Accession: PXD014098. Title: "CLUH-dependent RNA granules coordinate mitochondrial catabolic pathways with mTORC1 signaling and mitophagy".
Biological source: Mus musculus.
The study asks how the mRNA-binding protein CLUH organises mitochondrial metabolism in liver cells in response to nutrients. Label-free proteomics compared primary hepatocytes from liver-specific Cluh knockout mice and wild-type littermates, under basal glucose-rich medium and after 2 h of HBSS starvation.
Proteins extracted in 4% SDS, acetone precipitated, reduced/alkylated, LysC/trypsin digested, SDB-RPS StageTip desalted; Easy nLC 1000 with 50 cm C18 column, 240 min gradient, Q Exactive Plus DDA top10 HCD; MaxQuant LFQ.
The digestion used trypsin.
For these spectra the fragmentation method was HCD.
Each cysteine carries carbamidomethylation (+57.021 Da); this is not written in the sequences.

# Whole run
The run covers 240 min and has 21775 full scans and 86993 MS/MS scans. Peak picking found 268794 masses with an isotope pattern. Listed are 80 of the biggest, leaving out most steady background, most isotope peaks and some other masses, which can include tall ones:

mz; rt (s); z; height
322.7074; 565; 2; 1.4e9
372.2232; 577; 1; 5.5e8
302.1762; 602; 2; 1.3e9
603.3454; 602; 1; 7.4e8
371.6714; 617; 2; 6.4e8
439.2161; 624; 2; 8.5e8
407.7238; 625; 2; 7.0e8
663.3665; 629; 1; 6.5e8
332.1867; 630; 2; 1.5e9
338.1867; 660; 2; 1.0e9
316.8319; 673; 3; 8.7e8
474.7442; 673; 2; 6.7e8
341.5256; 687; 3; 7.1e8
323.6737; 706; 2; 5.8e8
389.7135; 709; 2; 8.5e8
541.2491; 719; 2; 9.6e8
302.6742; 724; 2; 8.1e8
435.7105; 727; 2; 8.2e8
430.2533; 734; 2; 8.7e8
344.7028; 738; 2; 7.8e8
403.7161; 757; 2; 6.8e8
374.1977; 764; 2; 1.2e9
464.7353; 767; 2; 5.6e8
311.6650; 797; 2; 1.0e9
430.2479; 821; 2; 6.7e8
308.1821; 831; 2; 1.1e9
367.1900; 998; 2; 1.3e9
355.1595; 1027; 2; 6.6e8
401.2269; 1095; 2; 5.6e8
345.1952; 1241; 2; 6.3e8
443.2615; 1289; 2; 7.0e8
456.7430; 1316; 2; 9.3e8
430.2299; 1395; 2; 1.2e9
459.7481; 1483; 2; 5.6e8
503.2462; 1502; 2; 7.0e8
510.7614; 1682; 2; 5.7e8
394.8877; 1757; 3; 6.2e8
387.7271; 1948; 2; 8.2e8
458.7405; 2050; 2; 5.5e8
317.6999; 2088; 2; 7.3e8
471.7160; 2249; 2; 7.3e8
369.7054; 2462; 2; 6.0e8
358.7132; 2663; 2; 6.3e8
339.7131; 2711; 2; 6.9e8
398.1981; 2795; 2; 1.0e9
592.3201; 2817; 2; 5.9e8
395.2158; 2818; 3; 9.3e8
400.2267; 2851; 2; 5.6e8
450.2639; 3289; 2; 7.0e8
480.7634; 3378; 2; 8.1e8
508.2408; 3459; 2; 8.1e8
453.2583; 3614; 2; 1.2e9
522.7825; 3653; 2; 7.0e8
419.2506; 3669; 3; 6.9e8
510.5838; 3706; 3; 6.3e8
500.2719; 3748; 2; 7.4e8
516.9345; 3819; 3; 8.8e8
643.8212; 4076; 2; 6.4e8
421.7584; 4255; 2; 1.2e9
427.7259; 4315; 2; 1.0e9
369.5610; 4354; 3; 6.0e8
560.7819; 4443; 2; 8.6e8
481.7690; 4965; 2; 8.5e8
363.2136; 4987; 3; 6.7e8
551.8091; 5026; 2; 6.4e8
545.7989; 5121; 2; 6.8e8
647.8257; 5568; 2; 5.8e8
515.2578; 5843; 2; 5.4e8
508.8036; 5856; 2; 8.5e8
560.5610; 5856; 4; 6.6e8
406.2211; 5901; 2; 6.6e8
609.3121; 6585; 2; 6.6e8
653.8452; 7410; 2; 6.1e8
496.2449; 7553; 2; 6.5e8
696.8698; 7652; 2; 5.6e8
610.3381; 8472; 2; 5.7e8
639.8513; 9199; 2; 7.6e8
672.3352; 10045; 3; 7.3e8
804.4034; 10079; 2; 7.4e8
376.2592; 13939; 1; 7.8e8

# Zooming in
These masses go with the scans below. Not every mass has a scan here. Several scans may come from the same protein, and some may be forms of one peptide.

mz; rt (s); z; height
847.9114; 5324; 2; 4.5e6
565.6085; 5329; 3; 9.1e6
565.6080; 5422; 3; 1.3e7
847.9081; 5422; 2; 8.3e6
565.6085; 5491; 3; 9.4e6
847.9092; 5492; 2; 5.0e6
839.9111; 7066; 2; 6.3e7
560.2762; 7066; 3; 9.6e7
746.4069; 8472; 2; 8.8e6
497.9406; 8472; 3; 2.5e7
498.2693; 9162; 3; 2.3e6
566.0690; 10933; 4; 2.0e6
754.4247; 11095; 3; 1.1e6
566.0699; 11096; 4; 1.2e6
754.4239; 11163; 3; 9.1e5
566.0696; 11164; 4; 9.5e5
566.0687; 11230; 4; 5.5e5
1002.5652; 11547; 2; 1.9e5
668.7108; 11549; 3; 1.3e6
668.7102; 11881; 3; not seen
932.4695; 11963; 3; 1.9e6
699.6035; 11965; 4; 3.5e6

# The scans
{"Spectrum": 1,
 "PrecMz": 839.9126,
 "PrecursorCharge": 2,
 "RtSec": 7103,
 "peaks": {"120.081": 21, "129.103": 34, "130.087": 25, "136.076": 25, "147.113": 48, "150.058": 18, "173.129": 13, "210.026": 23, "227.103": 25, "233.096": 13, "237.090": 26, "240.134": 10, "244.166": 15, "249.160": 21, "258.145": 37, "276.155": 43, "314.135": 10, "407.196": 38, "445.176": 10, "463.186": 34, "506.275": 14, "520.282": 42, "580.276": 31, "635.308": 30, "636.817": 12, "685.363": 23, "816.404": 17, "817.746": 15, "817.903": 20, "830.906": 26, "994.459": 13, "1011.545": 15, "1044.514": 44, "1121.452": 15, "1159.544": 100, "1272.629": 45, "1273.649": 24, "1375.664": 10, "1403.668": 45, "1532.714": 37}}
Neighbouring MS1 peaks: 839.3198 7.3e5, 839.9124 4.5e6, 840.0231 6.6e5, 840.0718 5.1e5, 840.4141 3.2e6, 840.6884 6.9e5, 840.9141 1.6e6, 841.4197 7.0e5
Sequence: TVRQAEMLDDLMEK (0.99)
From: Adenylate kinase 2, mitochondrial (Ak2, Q9WTP6)
Marked peaks: 129.103 = y1-H2O; 130.087 = y1-NH3; 147.113 = y1; 173.129 = a2; 258.145 = y2-H2O; 276.155 = y2; 407.196 = y3; 520.282 = y4; 580.276 = b10²⁺; 635.308 = y5; 636.817 = b11²⁺; 685.363 = b6; 816.404 = b7; 830.906 = parent-H2O²⁺; 994.459 = y8; 1044.514 = b9; 1159.544 = b10; 1272.629 = b11; 1375.664 = a12; 1403.668 = b12; 1532.714 = b13

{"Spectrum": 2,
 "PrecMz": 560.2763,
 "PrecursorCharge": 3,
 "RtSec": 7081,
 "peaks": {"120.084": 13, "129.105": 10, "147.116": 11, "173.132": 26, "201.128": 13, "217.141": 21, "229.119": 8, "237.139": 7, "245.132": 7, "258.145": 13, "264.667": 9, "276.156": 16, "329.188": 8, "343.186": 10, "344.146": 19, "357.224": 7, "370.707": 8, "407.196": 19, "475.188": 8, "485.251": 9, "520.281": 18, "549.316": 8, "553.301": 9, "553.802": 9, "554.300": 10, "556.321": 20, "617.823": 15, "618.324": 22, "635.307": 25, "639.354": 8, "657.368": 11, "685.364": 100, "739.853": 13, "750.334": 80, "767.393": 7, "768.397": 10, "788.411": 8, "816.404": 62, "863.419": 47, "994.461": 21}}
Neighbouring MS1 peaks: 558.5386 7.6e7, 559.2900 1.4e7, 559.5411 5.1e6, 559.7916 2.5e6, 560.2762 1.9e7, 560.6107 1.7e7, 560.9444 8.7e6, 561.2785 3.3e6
The same neutral mass as scan 1, in a different charge state and at about the same time. Shared peaks include that scan's b6, b7, y2, y3, y4, y5 and y8.
Sequence: TVRQAEMLDDLMEK (0.99)
From: Adenylate kinase 2, mitochondrial (Ak2, Q9WTP6)
Marked peaks: 229.119 = internal LD; 245.132 = internal ML; 258.145 = y2-H2O; 276.156 = y2; 343.186 = b6²⁺; 344.146 = internal LDD; 357.224 = b3; 407.196 = y3; 475.188 = internal MLDD; 485.251 = internal RQAE; 520.281 = y4; 556.321 = b5; 635.307 = y5; 657.368 = a6; 685.364 = b6; 739.853 = y12²⁺; 750.334 = y6; 788.411 = a7; 816.404 = b7; 863.419 = y7; 994.461 = y8

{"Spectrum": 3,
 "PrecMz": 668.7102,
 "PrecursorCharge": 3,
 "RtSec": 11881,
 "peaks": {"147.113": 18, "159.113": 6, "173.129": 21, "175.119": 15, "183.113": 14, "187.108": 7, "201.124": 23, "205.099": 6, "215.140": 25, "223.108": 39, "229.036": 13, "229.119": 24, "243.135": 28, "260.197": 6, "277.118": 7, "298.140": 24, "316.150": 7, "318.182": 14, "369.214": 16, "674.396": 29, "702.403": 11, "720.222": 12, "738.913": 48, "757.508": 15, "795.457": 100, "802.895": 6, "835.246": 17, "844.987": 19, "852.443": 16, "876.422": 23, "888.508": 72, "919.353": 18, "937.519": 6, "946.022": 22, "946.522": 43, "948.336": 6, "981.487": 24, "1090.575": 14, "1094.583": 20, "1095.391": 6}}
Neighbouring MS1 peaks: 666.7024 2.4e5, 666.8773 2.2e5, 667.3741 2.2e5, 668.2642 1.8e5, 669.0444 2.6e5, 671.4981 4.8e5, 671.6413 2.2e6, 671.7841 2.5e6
Sequence: LDSVIEFSIQDSLLIRR (0.99)
From: Adenylate kinase 2, mitochondrial (Ak2, Q9WTP6)
Marked peaks: 159.113 = internal SV-CO; 175.119 = y1; 187.108 = internal SV; 201.124 = a2; 215.140 = internal IE-CO; 229.119 = b2; 243.135 = internal IE; 277.118 = internal EF; 298.140 = b3-H2O; 316.150 = b3; 674.396 = y11²⁺; 738.913 = y12²⁺; 757.508 = y6; 795.457 = y13²⁺; 844.987 = y14²⁺; 888.508 = y15²⁺; 946.022 = y16²⁺; 946.522 = y16²⁺ 13C

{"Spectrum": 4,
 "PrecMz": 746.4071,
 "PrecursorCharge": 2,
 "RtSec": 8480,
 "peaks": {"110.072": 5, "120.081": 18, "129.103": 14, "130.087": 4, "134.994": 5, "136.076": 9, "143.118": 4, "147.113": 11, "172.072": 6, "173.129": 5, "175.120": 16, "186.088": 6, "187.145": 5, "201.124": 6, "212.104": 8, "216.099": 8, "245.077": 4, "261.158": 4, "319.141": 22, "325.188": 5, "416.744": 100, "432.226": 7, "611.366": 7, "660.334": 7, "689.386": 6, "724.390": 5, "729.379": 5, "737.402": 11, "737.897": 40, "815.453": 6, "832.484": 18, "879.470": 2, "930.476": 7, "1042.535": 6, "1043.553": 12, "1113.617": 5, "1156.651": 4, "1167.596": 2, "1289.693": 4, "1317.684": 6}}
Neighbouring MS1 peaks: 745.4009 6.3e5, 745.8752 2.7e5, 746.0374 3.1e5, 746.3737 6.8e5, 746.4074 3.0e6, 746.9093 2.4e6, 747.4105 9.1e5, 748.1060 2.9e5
Sequence: NGFLLDGFPRTVR (0.99)
From: Adenylate kinase 2, mitochondrial (Ak2, Q9WTP6)
Marked peaks: 120.081 = immonium F; 172.072 = b2; 173.129 = internal TV-CO; 175.120 = y1; 201.124 = internal TV; 261.158 = internal FL; 319.141 = b3; 416.744 = y7²⁺; 432.226 = b4; 611.366 = y5-NH3; 660.334 = b6; 689.386 = y12²⁺; 737.402 = parent-H2O²⁺; 737.897 = parent-NH3²⁺; 815.453 = y7-NH3; 832.484 = y7; 930.476 = y8-NH3; 1156.651 = y10-NH3; 1317.684 = b12

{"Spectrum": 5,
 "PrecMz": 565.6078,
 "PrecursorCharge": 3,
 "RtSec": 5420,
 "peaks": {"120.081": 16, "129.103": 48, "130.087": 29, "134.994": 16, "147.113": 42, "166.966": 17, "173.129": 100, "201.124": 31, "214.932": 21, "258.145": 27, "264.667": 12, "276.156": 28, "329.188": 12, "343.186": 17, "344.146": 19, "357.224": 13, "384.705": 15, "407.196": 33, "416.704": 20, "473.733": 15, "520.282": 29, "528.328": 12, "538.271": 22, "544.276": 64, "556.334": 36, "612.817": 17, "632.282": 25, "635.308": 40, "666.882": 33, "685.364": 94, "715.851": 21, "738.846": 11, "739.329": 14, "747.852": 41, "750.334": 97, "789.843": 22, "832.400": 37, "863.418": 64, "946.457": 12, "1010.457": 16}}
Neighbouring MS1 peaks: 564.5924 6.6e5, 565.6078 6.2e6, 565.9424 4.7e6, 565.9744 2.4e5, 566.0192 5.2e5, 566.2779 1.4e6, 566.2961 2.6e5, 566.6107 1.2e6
Against scan 1, this peptide measures about 15.99 Da heavier. The peaks in common include scan 1's b6, y1, y2, y3, y4 and y5. Moved by the same mass: that scan's b7 to 832.400, y8 to 1010.457.
Sequence: TVRQAEM[Oxidation]LDDLMEK (0.99)
From: Adenylate kinase 2, mitochondrial (Ak2, Q9WTP6)
Marked peaks: 129.103 = y1-H2O; 130.087 = y1-NH3; 147.113 = y1; 173.129 = a2; 201.124 = b2; 258.145 = y2-H2O; 276.156 = y2; 343.186 = b6²⁺; 344.146 = internal LDD; 357.224 = b3; 407.196 = y3; 416.704 = b7²⁺; 520.282 = y4; 544.276 = parent-CH4SO³⁺; 635.308 = y5; 685.364 = b6; 715.851 = y12-CH4SO²⁺; 738.846 = y12-H2O²⁺; 747.852 = y12²⁺; 750.334 = y6; 832.400 = b7; 863.418 = y7; 946.457 = y8-CH4SO; 1010.457 = y8

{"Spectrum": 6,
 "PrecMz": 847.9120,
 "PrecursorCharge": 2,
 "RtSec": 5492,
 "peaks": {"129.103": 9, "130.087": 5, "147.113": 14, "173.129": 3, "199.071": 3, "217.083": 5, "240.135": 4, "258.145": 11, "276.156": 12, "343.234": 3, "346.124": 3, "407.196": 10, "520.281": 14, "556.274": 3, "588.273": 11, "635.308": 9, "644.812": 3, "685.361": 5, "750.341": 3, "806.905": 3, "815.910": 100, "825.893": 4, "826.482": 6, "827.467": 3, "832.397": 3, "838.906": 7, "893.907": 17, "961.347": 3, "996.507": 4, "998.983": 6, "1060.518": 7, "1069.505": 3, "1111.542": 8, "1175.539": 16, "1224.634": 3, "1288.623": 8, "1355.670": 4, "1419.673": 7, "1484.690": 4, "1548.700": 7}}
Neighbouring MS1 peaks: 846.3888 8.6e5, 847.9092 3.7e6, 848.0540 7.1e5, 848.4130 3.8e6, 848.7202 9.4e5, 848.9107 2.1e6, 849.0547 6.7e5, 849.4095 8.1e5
Same neutral mass as scan 5, in a different charge state. Shared peaks include that scan's b6, b7, y1, y2, y3, y4, y5 and y6.
Sequence: TVRQAEM[Oxidation]LDDLMEK (0.99)
From: Adenylate kinase 2, mitochondrial (Ak2, Q9WTP6)
Marked peaks: 129.103 = y1-H2O; 130.087 = y1-NH3; 147.113 = y1; 173.129 = a2; 258.145 = y2-H2O; 276.156 = y2; 407.196 = y3; 520.281 = y4; 588.273 = b10²⁺; 635.308 = y5; 644.812 = b11²⁺; 685.361 = b6; 750.341 = y6; 815.910 = parent-CH4SO²⁺; 832.397 = b7; 838.906 = parent-H2O²⁺; 996.507 = b9-CH4SO; 1060.518 = b9; 1111.542 = b10-CH4SO; 1175.539 = b10; 1288.623 = b11; 1355.670 = b12-CH4SO; 1419.673 = b12; 1548.700 = b13

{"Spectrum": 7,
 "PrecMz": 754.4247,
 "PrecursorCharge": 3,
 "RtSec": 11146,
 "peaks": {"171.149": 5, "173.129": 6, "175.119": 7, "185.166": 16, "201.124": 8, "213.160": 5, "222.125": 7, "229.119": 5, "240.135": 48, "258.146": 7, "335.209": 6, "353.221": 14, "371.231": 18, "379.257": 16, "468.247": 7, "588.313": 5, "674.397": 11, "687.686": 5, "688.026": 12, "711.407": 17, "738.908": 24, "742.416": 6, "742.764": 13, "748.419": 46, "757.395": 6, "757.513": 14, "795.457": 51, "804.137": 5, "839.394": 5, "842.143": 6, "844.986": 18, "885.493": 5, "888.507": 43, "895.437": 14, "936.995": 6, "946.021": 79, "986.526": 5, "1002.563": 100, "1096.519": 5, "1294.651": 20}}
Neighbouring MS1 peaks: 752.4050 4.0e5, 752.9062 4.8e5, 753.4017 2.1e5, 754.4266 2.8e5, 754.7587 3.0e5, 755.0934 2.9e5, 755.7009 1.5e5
Compared with scan 3, the neutral mass is about 257.14 Da heavier. Shared peaks include that scan's y1, y6, y11²⁺, y12²⁺, y13²⁺, y14²⁺, y15²⁺ and y16²⁺.
Sequence: EKLDSVIEFSIQDSLLIRR (0.99)
From: Adenylate kinase 2, mitochondrial (Ak2, Q9WTP6)
Marked peaks: 173.129 = internal SI-CO; 175.119 = y1; 185.166 = internal VI-CO; 201.124 = internal SI; 213.160 = internal VI; 229.119 = internal LD; 240.135 = b2-H2O; 258.146 = b2; 353.221 = b3-H2O; 371.231 = b3; 379.257 = y6²⁺; 468.247 = b4-H2O; 674.397 = y11²⁺; 711.407 = y18³⁺; 738.908 = y12²⁺; 748.419 = parent-H2O³⁺; 757.513 = y6; 795.457 = y13²⁺; 844.986 = y14²⁺; 888.507 = y15²⁺; 946.021 = y16²⁺; 1002.563 = y17²⁺

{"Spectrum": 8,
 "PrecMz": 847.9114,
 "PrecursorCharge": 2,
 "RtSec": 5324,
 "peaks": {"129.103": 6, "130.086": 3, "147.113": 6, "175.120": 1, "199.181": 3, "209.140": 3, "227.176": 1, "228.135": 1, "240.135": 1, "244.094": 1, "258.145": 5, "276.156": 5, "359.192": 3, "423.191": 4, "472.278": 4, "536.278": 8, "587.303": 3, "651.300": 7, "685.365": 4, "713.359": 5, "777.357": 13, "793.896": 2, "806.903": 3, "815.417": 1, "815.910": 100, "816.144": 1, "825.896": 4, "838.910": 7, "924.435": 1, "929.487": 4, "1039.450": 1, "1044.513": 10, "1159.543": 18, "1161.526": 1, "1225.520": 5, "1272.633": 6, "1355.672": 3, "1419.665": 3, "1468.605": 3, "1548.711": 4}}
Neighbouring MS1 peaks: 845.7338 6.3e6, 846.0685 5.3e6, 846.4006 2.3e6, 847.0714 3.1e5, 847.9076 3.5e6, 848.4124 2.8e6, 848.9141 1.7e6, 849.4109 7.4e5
The same precursor as scan 6, but 3 min earlier. A modification may sit on another residue here, which would move the fragments between the two sites. The peaks in common include scan 6's b6, b12, b13, y1 and y2.
Sequence: TVRQAEMLDDLM[Oxidation]EK (0.99)
From: Adenylate kinase 2, mitochondrial (Ak2, Q9WTP6)
Marked peaks: 129.103 = y1-H2O; 130.086 = y1-NH3; 147.113 = y1; 258.145 = y2-H2O; 276.156 = y2; 359.192 = y3-CH4SO; 423.191 = y3; 472.278 = y4-CH4SO; 536.278 = y4; 587.303 = y5-CH4SO; 651.300 = y5; 685.365 = b6; 815.417 = y7-CH4SO; 815.910 = parent-CH4SO²⁺; 838.910 = parent-H2O²⁺; 929.487 = b8; 1044.513 = b9; 1159.543 = b10; 1272.633 = b11; 1355.672 = b12-CH4SO; 1419.665 = b12; 1548.711 = b13

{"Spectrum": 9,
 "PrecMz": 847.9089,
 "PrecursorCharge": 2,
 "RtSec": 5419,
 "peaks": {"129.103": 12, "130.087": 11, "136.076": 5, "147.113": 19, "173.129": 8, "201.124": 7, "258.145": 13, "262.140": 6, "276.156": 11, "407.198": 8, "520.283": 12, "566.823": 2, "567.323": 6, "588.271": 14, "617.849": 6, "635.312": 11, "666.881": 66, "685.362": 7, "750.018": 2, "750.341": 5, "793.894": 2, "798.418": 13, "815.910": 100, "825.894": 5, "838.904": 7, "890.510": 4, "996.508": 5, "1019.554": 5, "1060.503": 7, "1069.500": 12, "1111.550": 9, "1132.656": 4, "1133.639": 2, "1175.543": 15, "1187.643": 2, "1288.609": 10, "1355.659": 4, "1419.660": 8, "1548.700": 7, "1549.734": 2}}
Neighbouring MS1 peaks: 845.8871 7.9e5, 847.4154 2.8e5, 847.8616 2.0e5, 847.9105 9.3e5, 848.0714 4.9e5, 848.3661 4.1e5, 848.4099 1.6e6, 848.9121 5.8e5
Same neutral mass as scan 5, at another charge and at about the same time. Shared peaks include scan 5's b2, b6, y1, y2, y3, y4, y5 and y6.
Sequence: TVRQAEM[Oxidation]LDDLMEK (0.99)
From: Adenylate kinase 2, mitochondrial (Ak2, Q9WTP6)
Marked peaks: 129.103 = y1-H2O; 130.087 = y1-NH3; 147.113 = y1; 173.129 = a2; 201.124 = b2; 258.145 = y2-H2O; 276.156 = y2; 407.198 = y3; 520.283 = y4; 588.271 = b10²⁺; 635.312 = y5; 685.362 = b6; 750.341 = y6; 815.910 = parent-CH4SO²⁺; 838.904 = parent-H2O²⁺; 996.508 = b9-CH4SO; 1060.503 = b9; 1175.543 = b10; 1288.609 = b11; 1355.659 = b12-CH4SO; 1419.660 = b12; 1548.700 = b13

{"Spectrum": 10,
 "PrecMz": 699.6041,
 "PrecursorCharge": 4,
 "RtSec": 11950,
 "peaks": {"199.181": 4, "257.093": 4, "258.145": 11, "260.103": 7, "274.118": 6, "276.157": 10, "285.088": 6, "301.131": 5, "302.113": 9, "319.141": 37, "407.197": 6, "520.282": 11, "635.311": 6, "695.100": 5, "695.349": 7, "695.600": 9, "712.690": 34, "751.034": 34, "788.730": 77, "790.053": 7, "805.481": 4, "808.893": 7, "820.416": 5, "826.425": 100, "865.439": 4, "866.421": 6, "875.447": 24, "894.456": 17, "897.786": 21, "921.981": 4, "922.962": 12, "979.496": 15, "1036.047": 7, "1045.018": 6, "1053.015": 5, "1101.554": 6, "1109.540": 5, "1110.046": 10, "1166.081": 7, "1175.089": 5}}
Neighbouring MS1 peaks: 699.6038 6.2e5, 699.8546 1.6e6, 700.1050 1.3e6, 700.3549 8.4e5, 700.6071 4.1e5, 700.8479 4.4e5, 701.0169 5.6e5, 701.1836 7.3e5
Against scan 1, this peptide measures about 1116.58 Da heavier. Recurring here: scan 1's y2, y3, y4 and y5.
Sequence: NGFLLDGFPRTVRQAEMLDDLMEK (0.90)
From: Adenylate kinase 2, mitochondrial (Ak2, Q9WTP6)
Marked peaks: 258.145 = y2-H2O; 276.157 = y2; 301.131 = b3-H2O; 302.113 = b3-NH3; 319.141 = b3; 407.197 = y3; 520.282 = y4; 635.311 = y5; 695.100 = parent-H2O⁴⁺; 695.349 = parent-NH3⁴⁺; 695.600 = parent-NH3⁴⁺ 13C; 712.690 = y18³⁺; 751.034 = y19³⁺; 788.730 = y20³⁺; 826.425 = y21³⁺; 875.447 = y22³⁺; 894.456 = y23³⁺

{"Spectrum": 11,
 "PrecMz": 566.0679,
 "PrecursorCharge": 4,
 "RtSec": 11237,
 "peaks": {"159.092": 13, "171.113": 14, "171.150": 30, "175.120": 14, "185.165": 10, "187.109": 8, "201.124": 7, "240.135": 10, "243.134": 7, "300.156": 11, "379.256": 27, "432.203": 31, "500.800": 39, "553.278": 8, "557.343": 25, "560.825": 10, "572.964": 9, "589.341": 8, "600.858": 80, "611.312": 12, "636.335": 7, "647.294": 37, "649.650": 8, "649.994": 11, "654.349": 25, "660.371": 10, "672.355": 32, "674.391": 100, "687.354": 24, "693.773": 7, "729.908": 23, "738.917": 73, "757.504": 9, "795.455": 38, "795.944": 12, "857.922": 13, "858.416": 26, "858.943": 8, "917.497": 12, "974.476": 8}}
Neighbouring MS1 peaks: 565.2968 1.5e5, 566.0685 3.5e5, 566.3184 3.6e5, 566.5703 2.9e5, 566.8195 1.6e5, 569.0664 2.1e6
The same neutral mass as scan 7, at another charge, but 2 min later. Recurring here: scan 7's y1, y6, y6²⁺, y11²⁺, y12²⁺ and y13²⁺.
Sequence: EKLDSVIEFSIQDSLLIRR (0.90)
From: Adenylate kinase 2, mitochondrial (Ak2, Q9WTP6)
Marked peaks: 175.120 = y1; 187.109 = internal SV; 201.124 = internal SI; 240.135 = b2-H2O; 243.134 = internal IE; 379.256 = y6²⁺; 500.800 = y8²⁺; 557.343 = y9²⁺; 600.858 = y10²⁺; 654.349 = b6-H2O; 672.355 = b6; 674.391 = y11²⁺; 729.908 = y12-H2O²⁺; 738.917 = y12²⁺; 757.504 = y6; 795.455 = y13²⁺

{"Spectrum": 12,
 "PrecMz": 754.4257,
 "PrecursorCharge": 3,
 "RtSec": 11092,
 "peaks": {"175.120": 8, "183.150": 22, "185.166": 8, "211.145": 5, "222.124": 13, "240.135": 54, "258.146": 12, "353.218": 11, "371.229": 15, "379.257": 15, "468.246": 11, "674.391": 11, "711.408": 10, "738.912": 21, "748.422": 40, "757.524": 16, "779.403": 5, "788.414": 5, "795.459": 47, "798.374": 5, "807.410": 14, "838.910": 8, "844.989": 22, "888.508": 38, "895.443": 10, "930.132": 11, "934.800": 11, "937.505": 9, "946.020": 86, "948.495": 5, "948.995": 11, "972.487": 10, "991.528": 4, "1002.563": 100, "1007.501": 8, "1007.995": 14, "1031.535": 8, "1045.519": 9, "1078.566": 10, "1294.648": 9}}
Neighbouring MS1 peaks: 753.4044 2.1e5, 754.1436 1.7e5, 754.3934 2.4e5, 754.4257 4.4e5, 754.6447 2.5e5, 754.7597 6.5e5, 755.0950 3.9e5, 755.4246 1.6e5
Same precursor as scan 7. Shared peaks include scan 7's y11²⁺, y12²⁺, y13²⁺, y14²⁺, y15²⁺, y16²⁺, y17²⁺ and y18³⁺.
Sequence: EKLDSVIEFSIQDSLLIRR (0.99)
From: Adenylate kinase 2, mitochondrial (Ak2, Q9WTP6)
Marked peaks: 175.120 = y1; 240.135 = b2-H2O; 258.146 = b2; 353.218 = b3-H2O; 371.229 = b3; 379.257 = y6²⁺; 468.246 = b4-H2O; 674.391 = y11²⁺; 711.408 = y18³⁺; 738.912 = y12²⁺; 748.422 = parent-H2O³⁺; 795.459 = y13²⁺; 844.989 = y14²⁺; 888.508 = y15²⁺; 937.505 = y16-NH3²⁺; 946.020 = y16²⁺; 1002.563 = y17²⁺

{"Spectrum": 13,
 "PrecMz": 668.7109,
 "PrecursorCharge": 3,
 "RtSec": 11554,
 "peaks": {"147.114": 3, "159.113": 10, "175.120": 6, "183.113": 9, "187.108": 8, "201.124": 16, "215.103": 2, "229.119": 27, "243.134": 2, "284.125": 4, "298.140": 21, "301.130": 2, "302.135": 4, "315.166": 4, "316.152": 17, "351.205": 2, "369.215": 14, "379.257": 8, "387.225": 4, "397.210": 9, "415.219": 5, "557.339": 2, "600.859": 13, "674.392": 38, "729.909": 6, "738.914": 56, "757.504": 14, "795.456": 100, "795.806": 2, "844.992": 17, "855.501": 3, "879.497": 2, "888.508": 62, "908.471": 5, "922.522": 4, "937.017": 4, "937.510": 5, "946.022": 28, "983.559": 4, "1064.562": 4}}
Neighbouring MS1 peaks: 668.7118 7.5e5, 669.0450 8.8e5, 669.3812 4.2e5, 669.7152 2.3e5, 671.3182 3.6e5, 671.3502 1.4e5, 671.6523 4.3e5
The same precursor as scan 3, but 5 min earlier. The peaks in common include scan 3's y1, y6, y11²⁺, y12²⁺, y13²⁺, y14²⁺, y15²⁺ and y16²⁺.
Sequence: LDSVIEFSIQDSLLIRR (0.99)
From: Adenylate kinase 2, mitochondrial (Ak2, Q9WTP6)
Marked peaks: 159.113 = internal SV-CO; 175.120 = y1; 187.108 = internal SV; 201.124 = a2; 229.119 = b2; 243.134 = internal IE; 284.125 = internal DSV-H2O; 298.140 = b3-H2O; 302.135 = internal DSV; 316.152 = b3; 379.257 = y6²⁺; 387.225 = a4; 397.210 = b4-H2O; 415.219 = b4; 557.339 = y9²⁺; 600.859 = y10²⁺; 674.392 = y11²⁺; 729.909 = y12-H2O²⁺; 738.914 = y12²⁺; 757.504 = y6; 795.456 = y13²⁺; 844.992 = y14²⁺; 855.501 = y7-NH3; 879.497 = y15-H2O²⁺; 888.508 = y15²⁺; 937.017 = y16-H2O²⁺; 937.510 = y16-NH3²⁺; 946.022 = y16²⁺; 983.559 = y8-NH3

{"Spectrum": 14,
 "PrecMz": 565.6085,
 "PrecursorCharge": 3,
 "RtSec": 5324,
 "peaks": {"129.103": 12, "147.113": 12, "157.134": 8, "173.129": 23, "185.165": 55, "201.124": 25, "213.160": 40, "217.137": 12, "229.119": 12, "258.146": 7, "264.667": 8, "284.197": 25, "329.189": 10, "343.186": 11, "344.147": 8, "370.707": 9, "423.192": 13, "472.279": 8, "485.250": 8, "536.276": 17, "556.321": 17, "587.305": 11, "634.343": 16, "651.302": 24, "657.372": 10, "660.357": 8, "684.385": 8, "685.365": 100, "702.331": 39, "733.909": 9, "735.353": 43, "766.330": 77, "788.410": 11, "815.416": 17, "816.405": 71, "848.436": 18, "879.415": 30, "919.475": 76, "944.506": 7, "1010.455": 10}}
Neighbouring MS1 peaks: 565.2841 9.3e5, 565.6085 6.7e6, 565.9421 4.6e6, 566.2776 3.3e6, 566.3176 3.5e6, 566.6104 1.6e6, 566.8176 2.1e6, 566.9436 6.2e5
Same neutral mass as scan 9, in a different charge state, but 2 min earlier. A modification may sit on another residue here, which would move the fragments between the two sites. Recurring here: scan 9's b2, b6 and y1.
Sequence: TVRQAEMLDDLM[Oxidation]EK (0.99)
From: Adenylate kinase 2, mitochondrial (Ak2, Q9WTP6)
Marked peaks: 129.103 = y1-H2O; 147.113 = y1; 173.129 = a2; 201.124 = b2; 229.119 = internal LD; 258.146 = y2-H2O; 343.186 = b6²⁺; 344.147 = internal LDD; 423.192 = y3; 472.279 = y4-CH4SO; 485.250 = internal RQAE; 536.276 = y4; 556.321 = b5; 587.305 = y5-CH4SO; 651.302 = y5; 657.372 = a6; 685.365 = b6; 702.331 = y6-CH4SO; 766.330 = y6; 788.410 = a7; 815.416 = y7-CH4SO; 816.405 = b7; 879.415 = y7; 1010.455 = y8

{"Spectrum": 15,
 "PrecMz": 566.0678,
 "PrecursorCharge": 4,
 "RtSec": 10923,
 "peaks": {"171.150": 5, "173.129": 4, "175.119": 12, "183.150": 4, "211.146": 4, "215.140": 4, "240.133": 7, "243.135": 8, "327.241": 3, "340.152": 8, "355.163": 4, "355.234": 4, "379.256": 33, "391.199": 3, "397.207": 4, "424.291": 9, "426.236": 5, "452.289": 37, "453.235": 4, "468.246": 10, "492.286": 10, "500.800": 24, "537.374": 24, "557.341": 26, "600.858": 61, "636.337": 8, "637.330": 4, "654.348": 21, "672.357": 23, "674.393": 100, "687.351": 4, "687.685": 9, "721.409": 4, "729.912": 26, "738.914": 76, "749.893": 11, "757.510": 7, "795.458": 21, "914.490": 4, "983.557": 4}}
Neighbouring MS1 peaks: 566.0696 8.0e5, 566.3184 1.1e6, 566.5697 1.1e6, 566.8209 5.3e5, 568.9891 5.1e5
Same precursor as scan 11, but 5 min earlier. The peaks in common include that scan's y6, y6²⁺, y8²⁺, y9²⁺, y10²⁺, y11²⁺, y12²⁺ and y13²⁺.
Sequence: EKLDSVIEFSIQDSLLIRR (0.90)
From: Adenylate kinase 2, mitochondrial (Ak2, Q9WTP6)
Marked peaks: 175.119 = y1; 215.140 = internal IE-CO; 240.133 = b2-H2O; 243.135 = internal IE; 379.256 = y6²⁺; 468.246 = b4-H2O; 492.286 = y8-NH3²⁺; 500.800 = y8²⁺; 557.341 = y9²⁺; 600.858 = y10²⁺; 654.348 = b6-H2O; 672.357 = b6; 674.393 = y11²⁺; 729.912 = y12-H2O²⁺; 738.914 = y12²⁺; 757.510 = y6; 795.458 = y13²⁺; 914.490 = b8; 983.557 = y8-NH3

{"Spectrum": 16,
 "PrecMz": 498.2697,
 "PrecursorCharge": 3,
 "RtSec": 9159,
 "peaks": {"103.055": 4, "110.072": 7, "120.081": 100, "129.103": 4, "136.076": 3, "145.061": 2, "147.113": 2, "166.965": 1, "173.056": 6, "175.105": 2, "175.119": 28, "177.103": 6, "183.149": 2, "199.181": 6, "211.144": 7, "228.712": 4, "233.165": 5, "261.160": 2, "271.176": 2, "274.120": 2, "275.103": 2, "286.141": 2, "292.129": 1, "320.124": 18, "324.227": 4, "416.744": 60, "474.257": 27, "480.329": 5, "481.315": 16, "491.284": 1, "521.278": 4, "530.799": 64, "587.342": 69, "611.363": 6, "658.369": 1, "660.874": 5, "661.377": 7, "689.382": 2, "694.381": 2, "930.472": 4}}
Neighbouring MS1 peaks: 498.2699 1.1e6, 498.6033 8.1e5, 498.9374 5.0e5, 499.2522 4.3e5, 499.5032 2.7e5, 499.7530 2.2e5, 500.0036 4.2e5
Against scan 4, the neutral mass is about 0.99 Da heavier. Recurring here: that scan's y1, y7²⁺ and y12²⁺. Shifted by that mass: scan 4's b2 to 173.056, b3 to 320.124.
Sequence: N[Deamidated]GFLLDGFPRTVR (0.99)
From: Adenylate kinase 2, mitochondrial (Ak2, Q9WTP6)
Marked peaks: 120.081 = immonium F; 145.061 = a2; 173.056 = b2; 175.119 = y1; 233.165 = internal FL-CO; 261.160 = internal FL; 286.141 = internal LDG; 292.129 = a3; 320.124 = b3; 416.744 = y7²⁺; 474.257 = y8²⁺; 530.799 = y9²⁺; 587.342 = y10²⁺; 611.363 = y5-NH3; 660.874 = y11²⁺; 661.377 = y11²⁺ 13C; 689.382 = y12²⁺; 930.472 = y8-NH3

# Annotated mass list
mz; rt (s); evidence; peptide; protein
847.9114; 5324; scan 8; TVRQAEMLDDLM[Oxidation]EK; Ak2
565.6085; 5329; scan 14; TVRQAEMLDDLM[Oxidation]EK; Ak2
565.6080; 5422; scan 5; TVRQAEM[Oxidation]LDDLMEK; Ak2
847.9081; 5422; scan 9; TVRQAEM[Oxidation]LDDLMEK; Ak2
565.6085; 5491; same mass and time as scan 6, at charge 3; TVRQAEM[Oxidation]LDDLMEK; Ak2
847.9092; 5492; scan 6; TVRQAEM[Oxidation]LDDLMEK; Ak2
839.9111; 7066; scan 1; TVRQAEMLDDLMEK; Ak2
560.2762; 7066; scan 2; TVRQAEMLDDLMEK; Ak2
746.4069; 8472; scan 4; NGFLLDGFPRTVR; Ak2
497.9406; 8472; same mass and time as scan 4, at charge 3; NGFLLDGFPRTVR; Ak2
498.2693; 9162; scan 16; N[Deamidated]GFLLDGFPRTVR; Ak2
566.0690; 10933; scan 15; EKLDSVIEFSIQDSLLIRR; Ak2
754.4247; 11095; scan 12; EKLDSVIEFSIQDSLLIRR; Ak2
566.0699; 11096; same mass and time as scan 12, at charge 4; EKLDSVIEFSIQDSLLIRR; Ak2
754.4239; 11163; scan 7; EKLDSVIEFSIQDSLLIRR; Ak2
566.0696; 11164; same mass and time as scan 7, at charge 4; EKLDSVIEFSIQDSLLIRR; Ak2
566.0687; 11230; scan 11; EKLDSVIEFSIQDSLLIRR; Ak2
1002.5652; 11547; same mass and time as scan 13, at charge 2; LDSVIEFSIQDSLLIRR; Ak2
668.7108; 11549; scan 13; LDSVIEFSIQDSLLIRR; Ak2
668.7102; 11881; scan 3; LDSVIEFSIQDSLLIRR; Ak2
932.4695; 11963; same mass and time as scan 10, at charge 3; NGFLLDGFPRTVRQAEMLDDLMEK; Ak2
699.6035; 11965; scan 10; NGFLLDGFPRTVRQAEMLDDLMEK; Ak2

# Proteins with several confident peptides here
- Scans 1, 2, 3, 4, 5, 6, 7, 8, 9, 10, 11, 12, 13, 14, 15 and 16: 5 peptides of Adenylate kinase 2, mitochondrial (Ak2, Q9WTP6). These scans cover residues 94-117 and 120-138 of its 239 residues.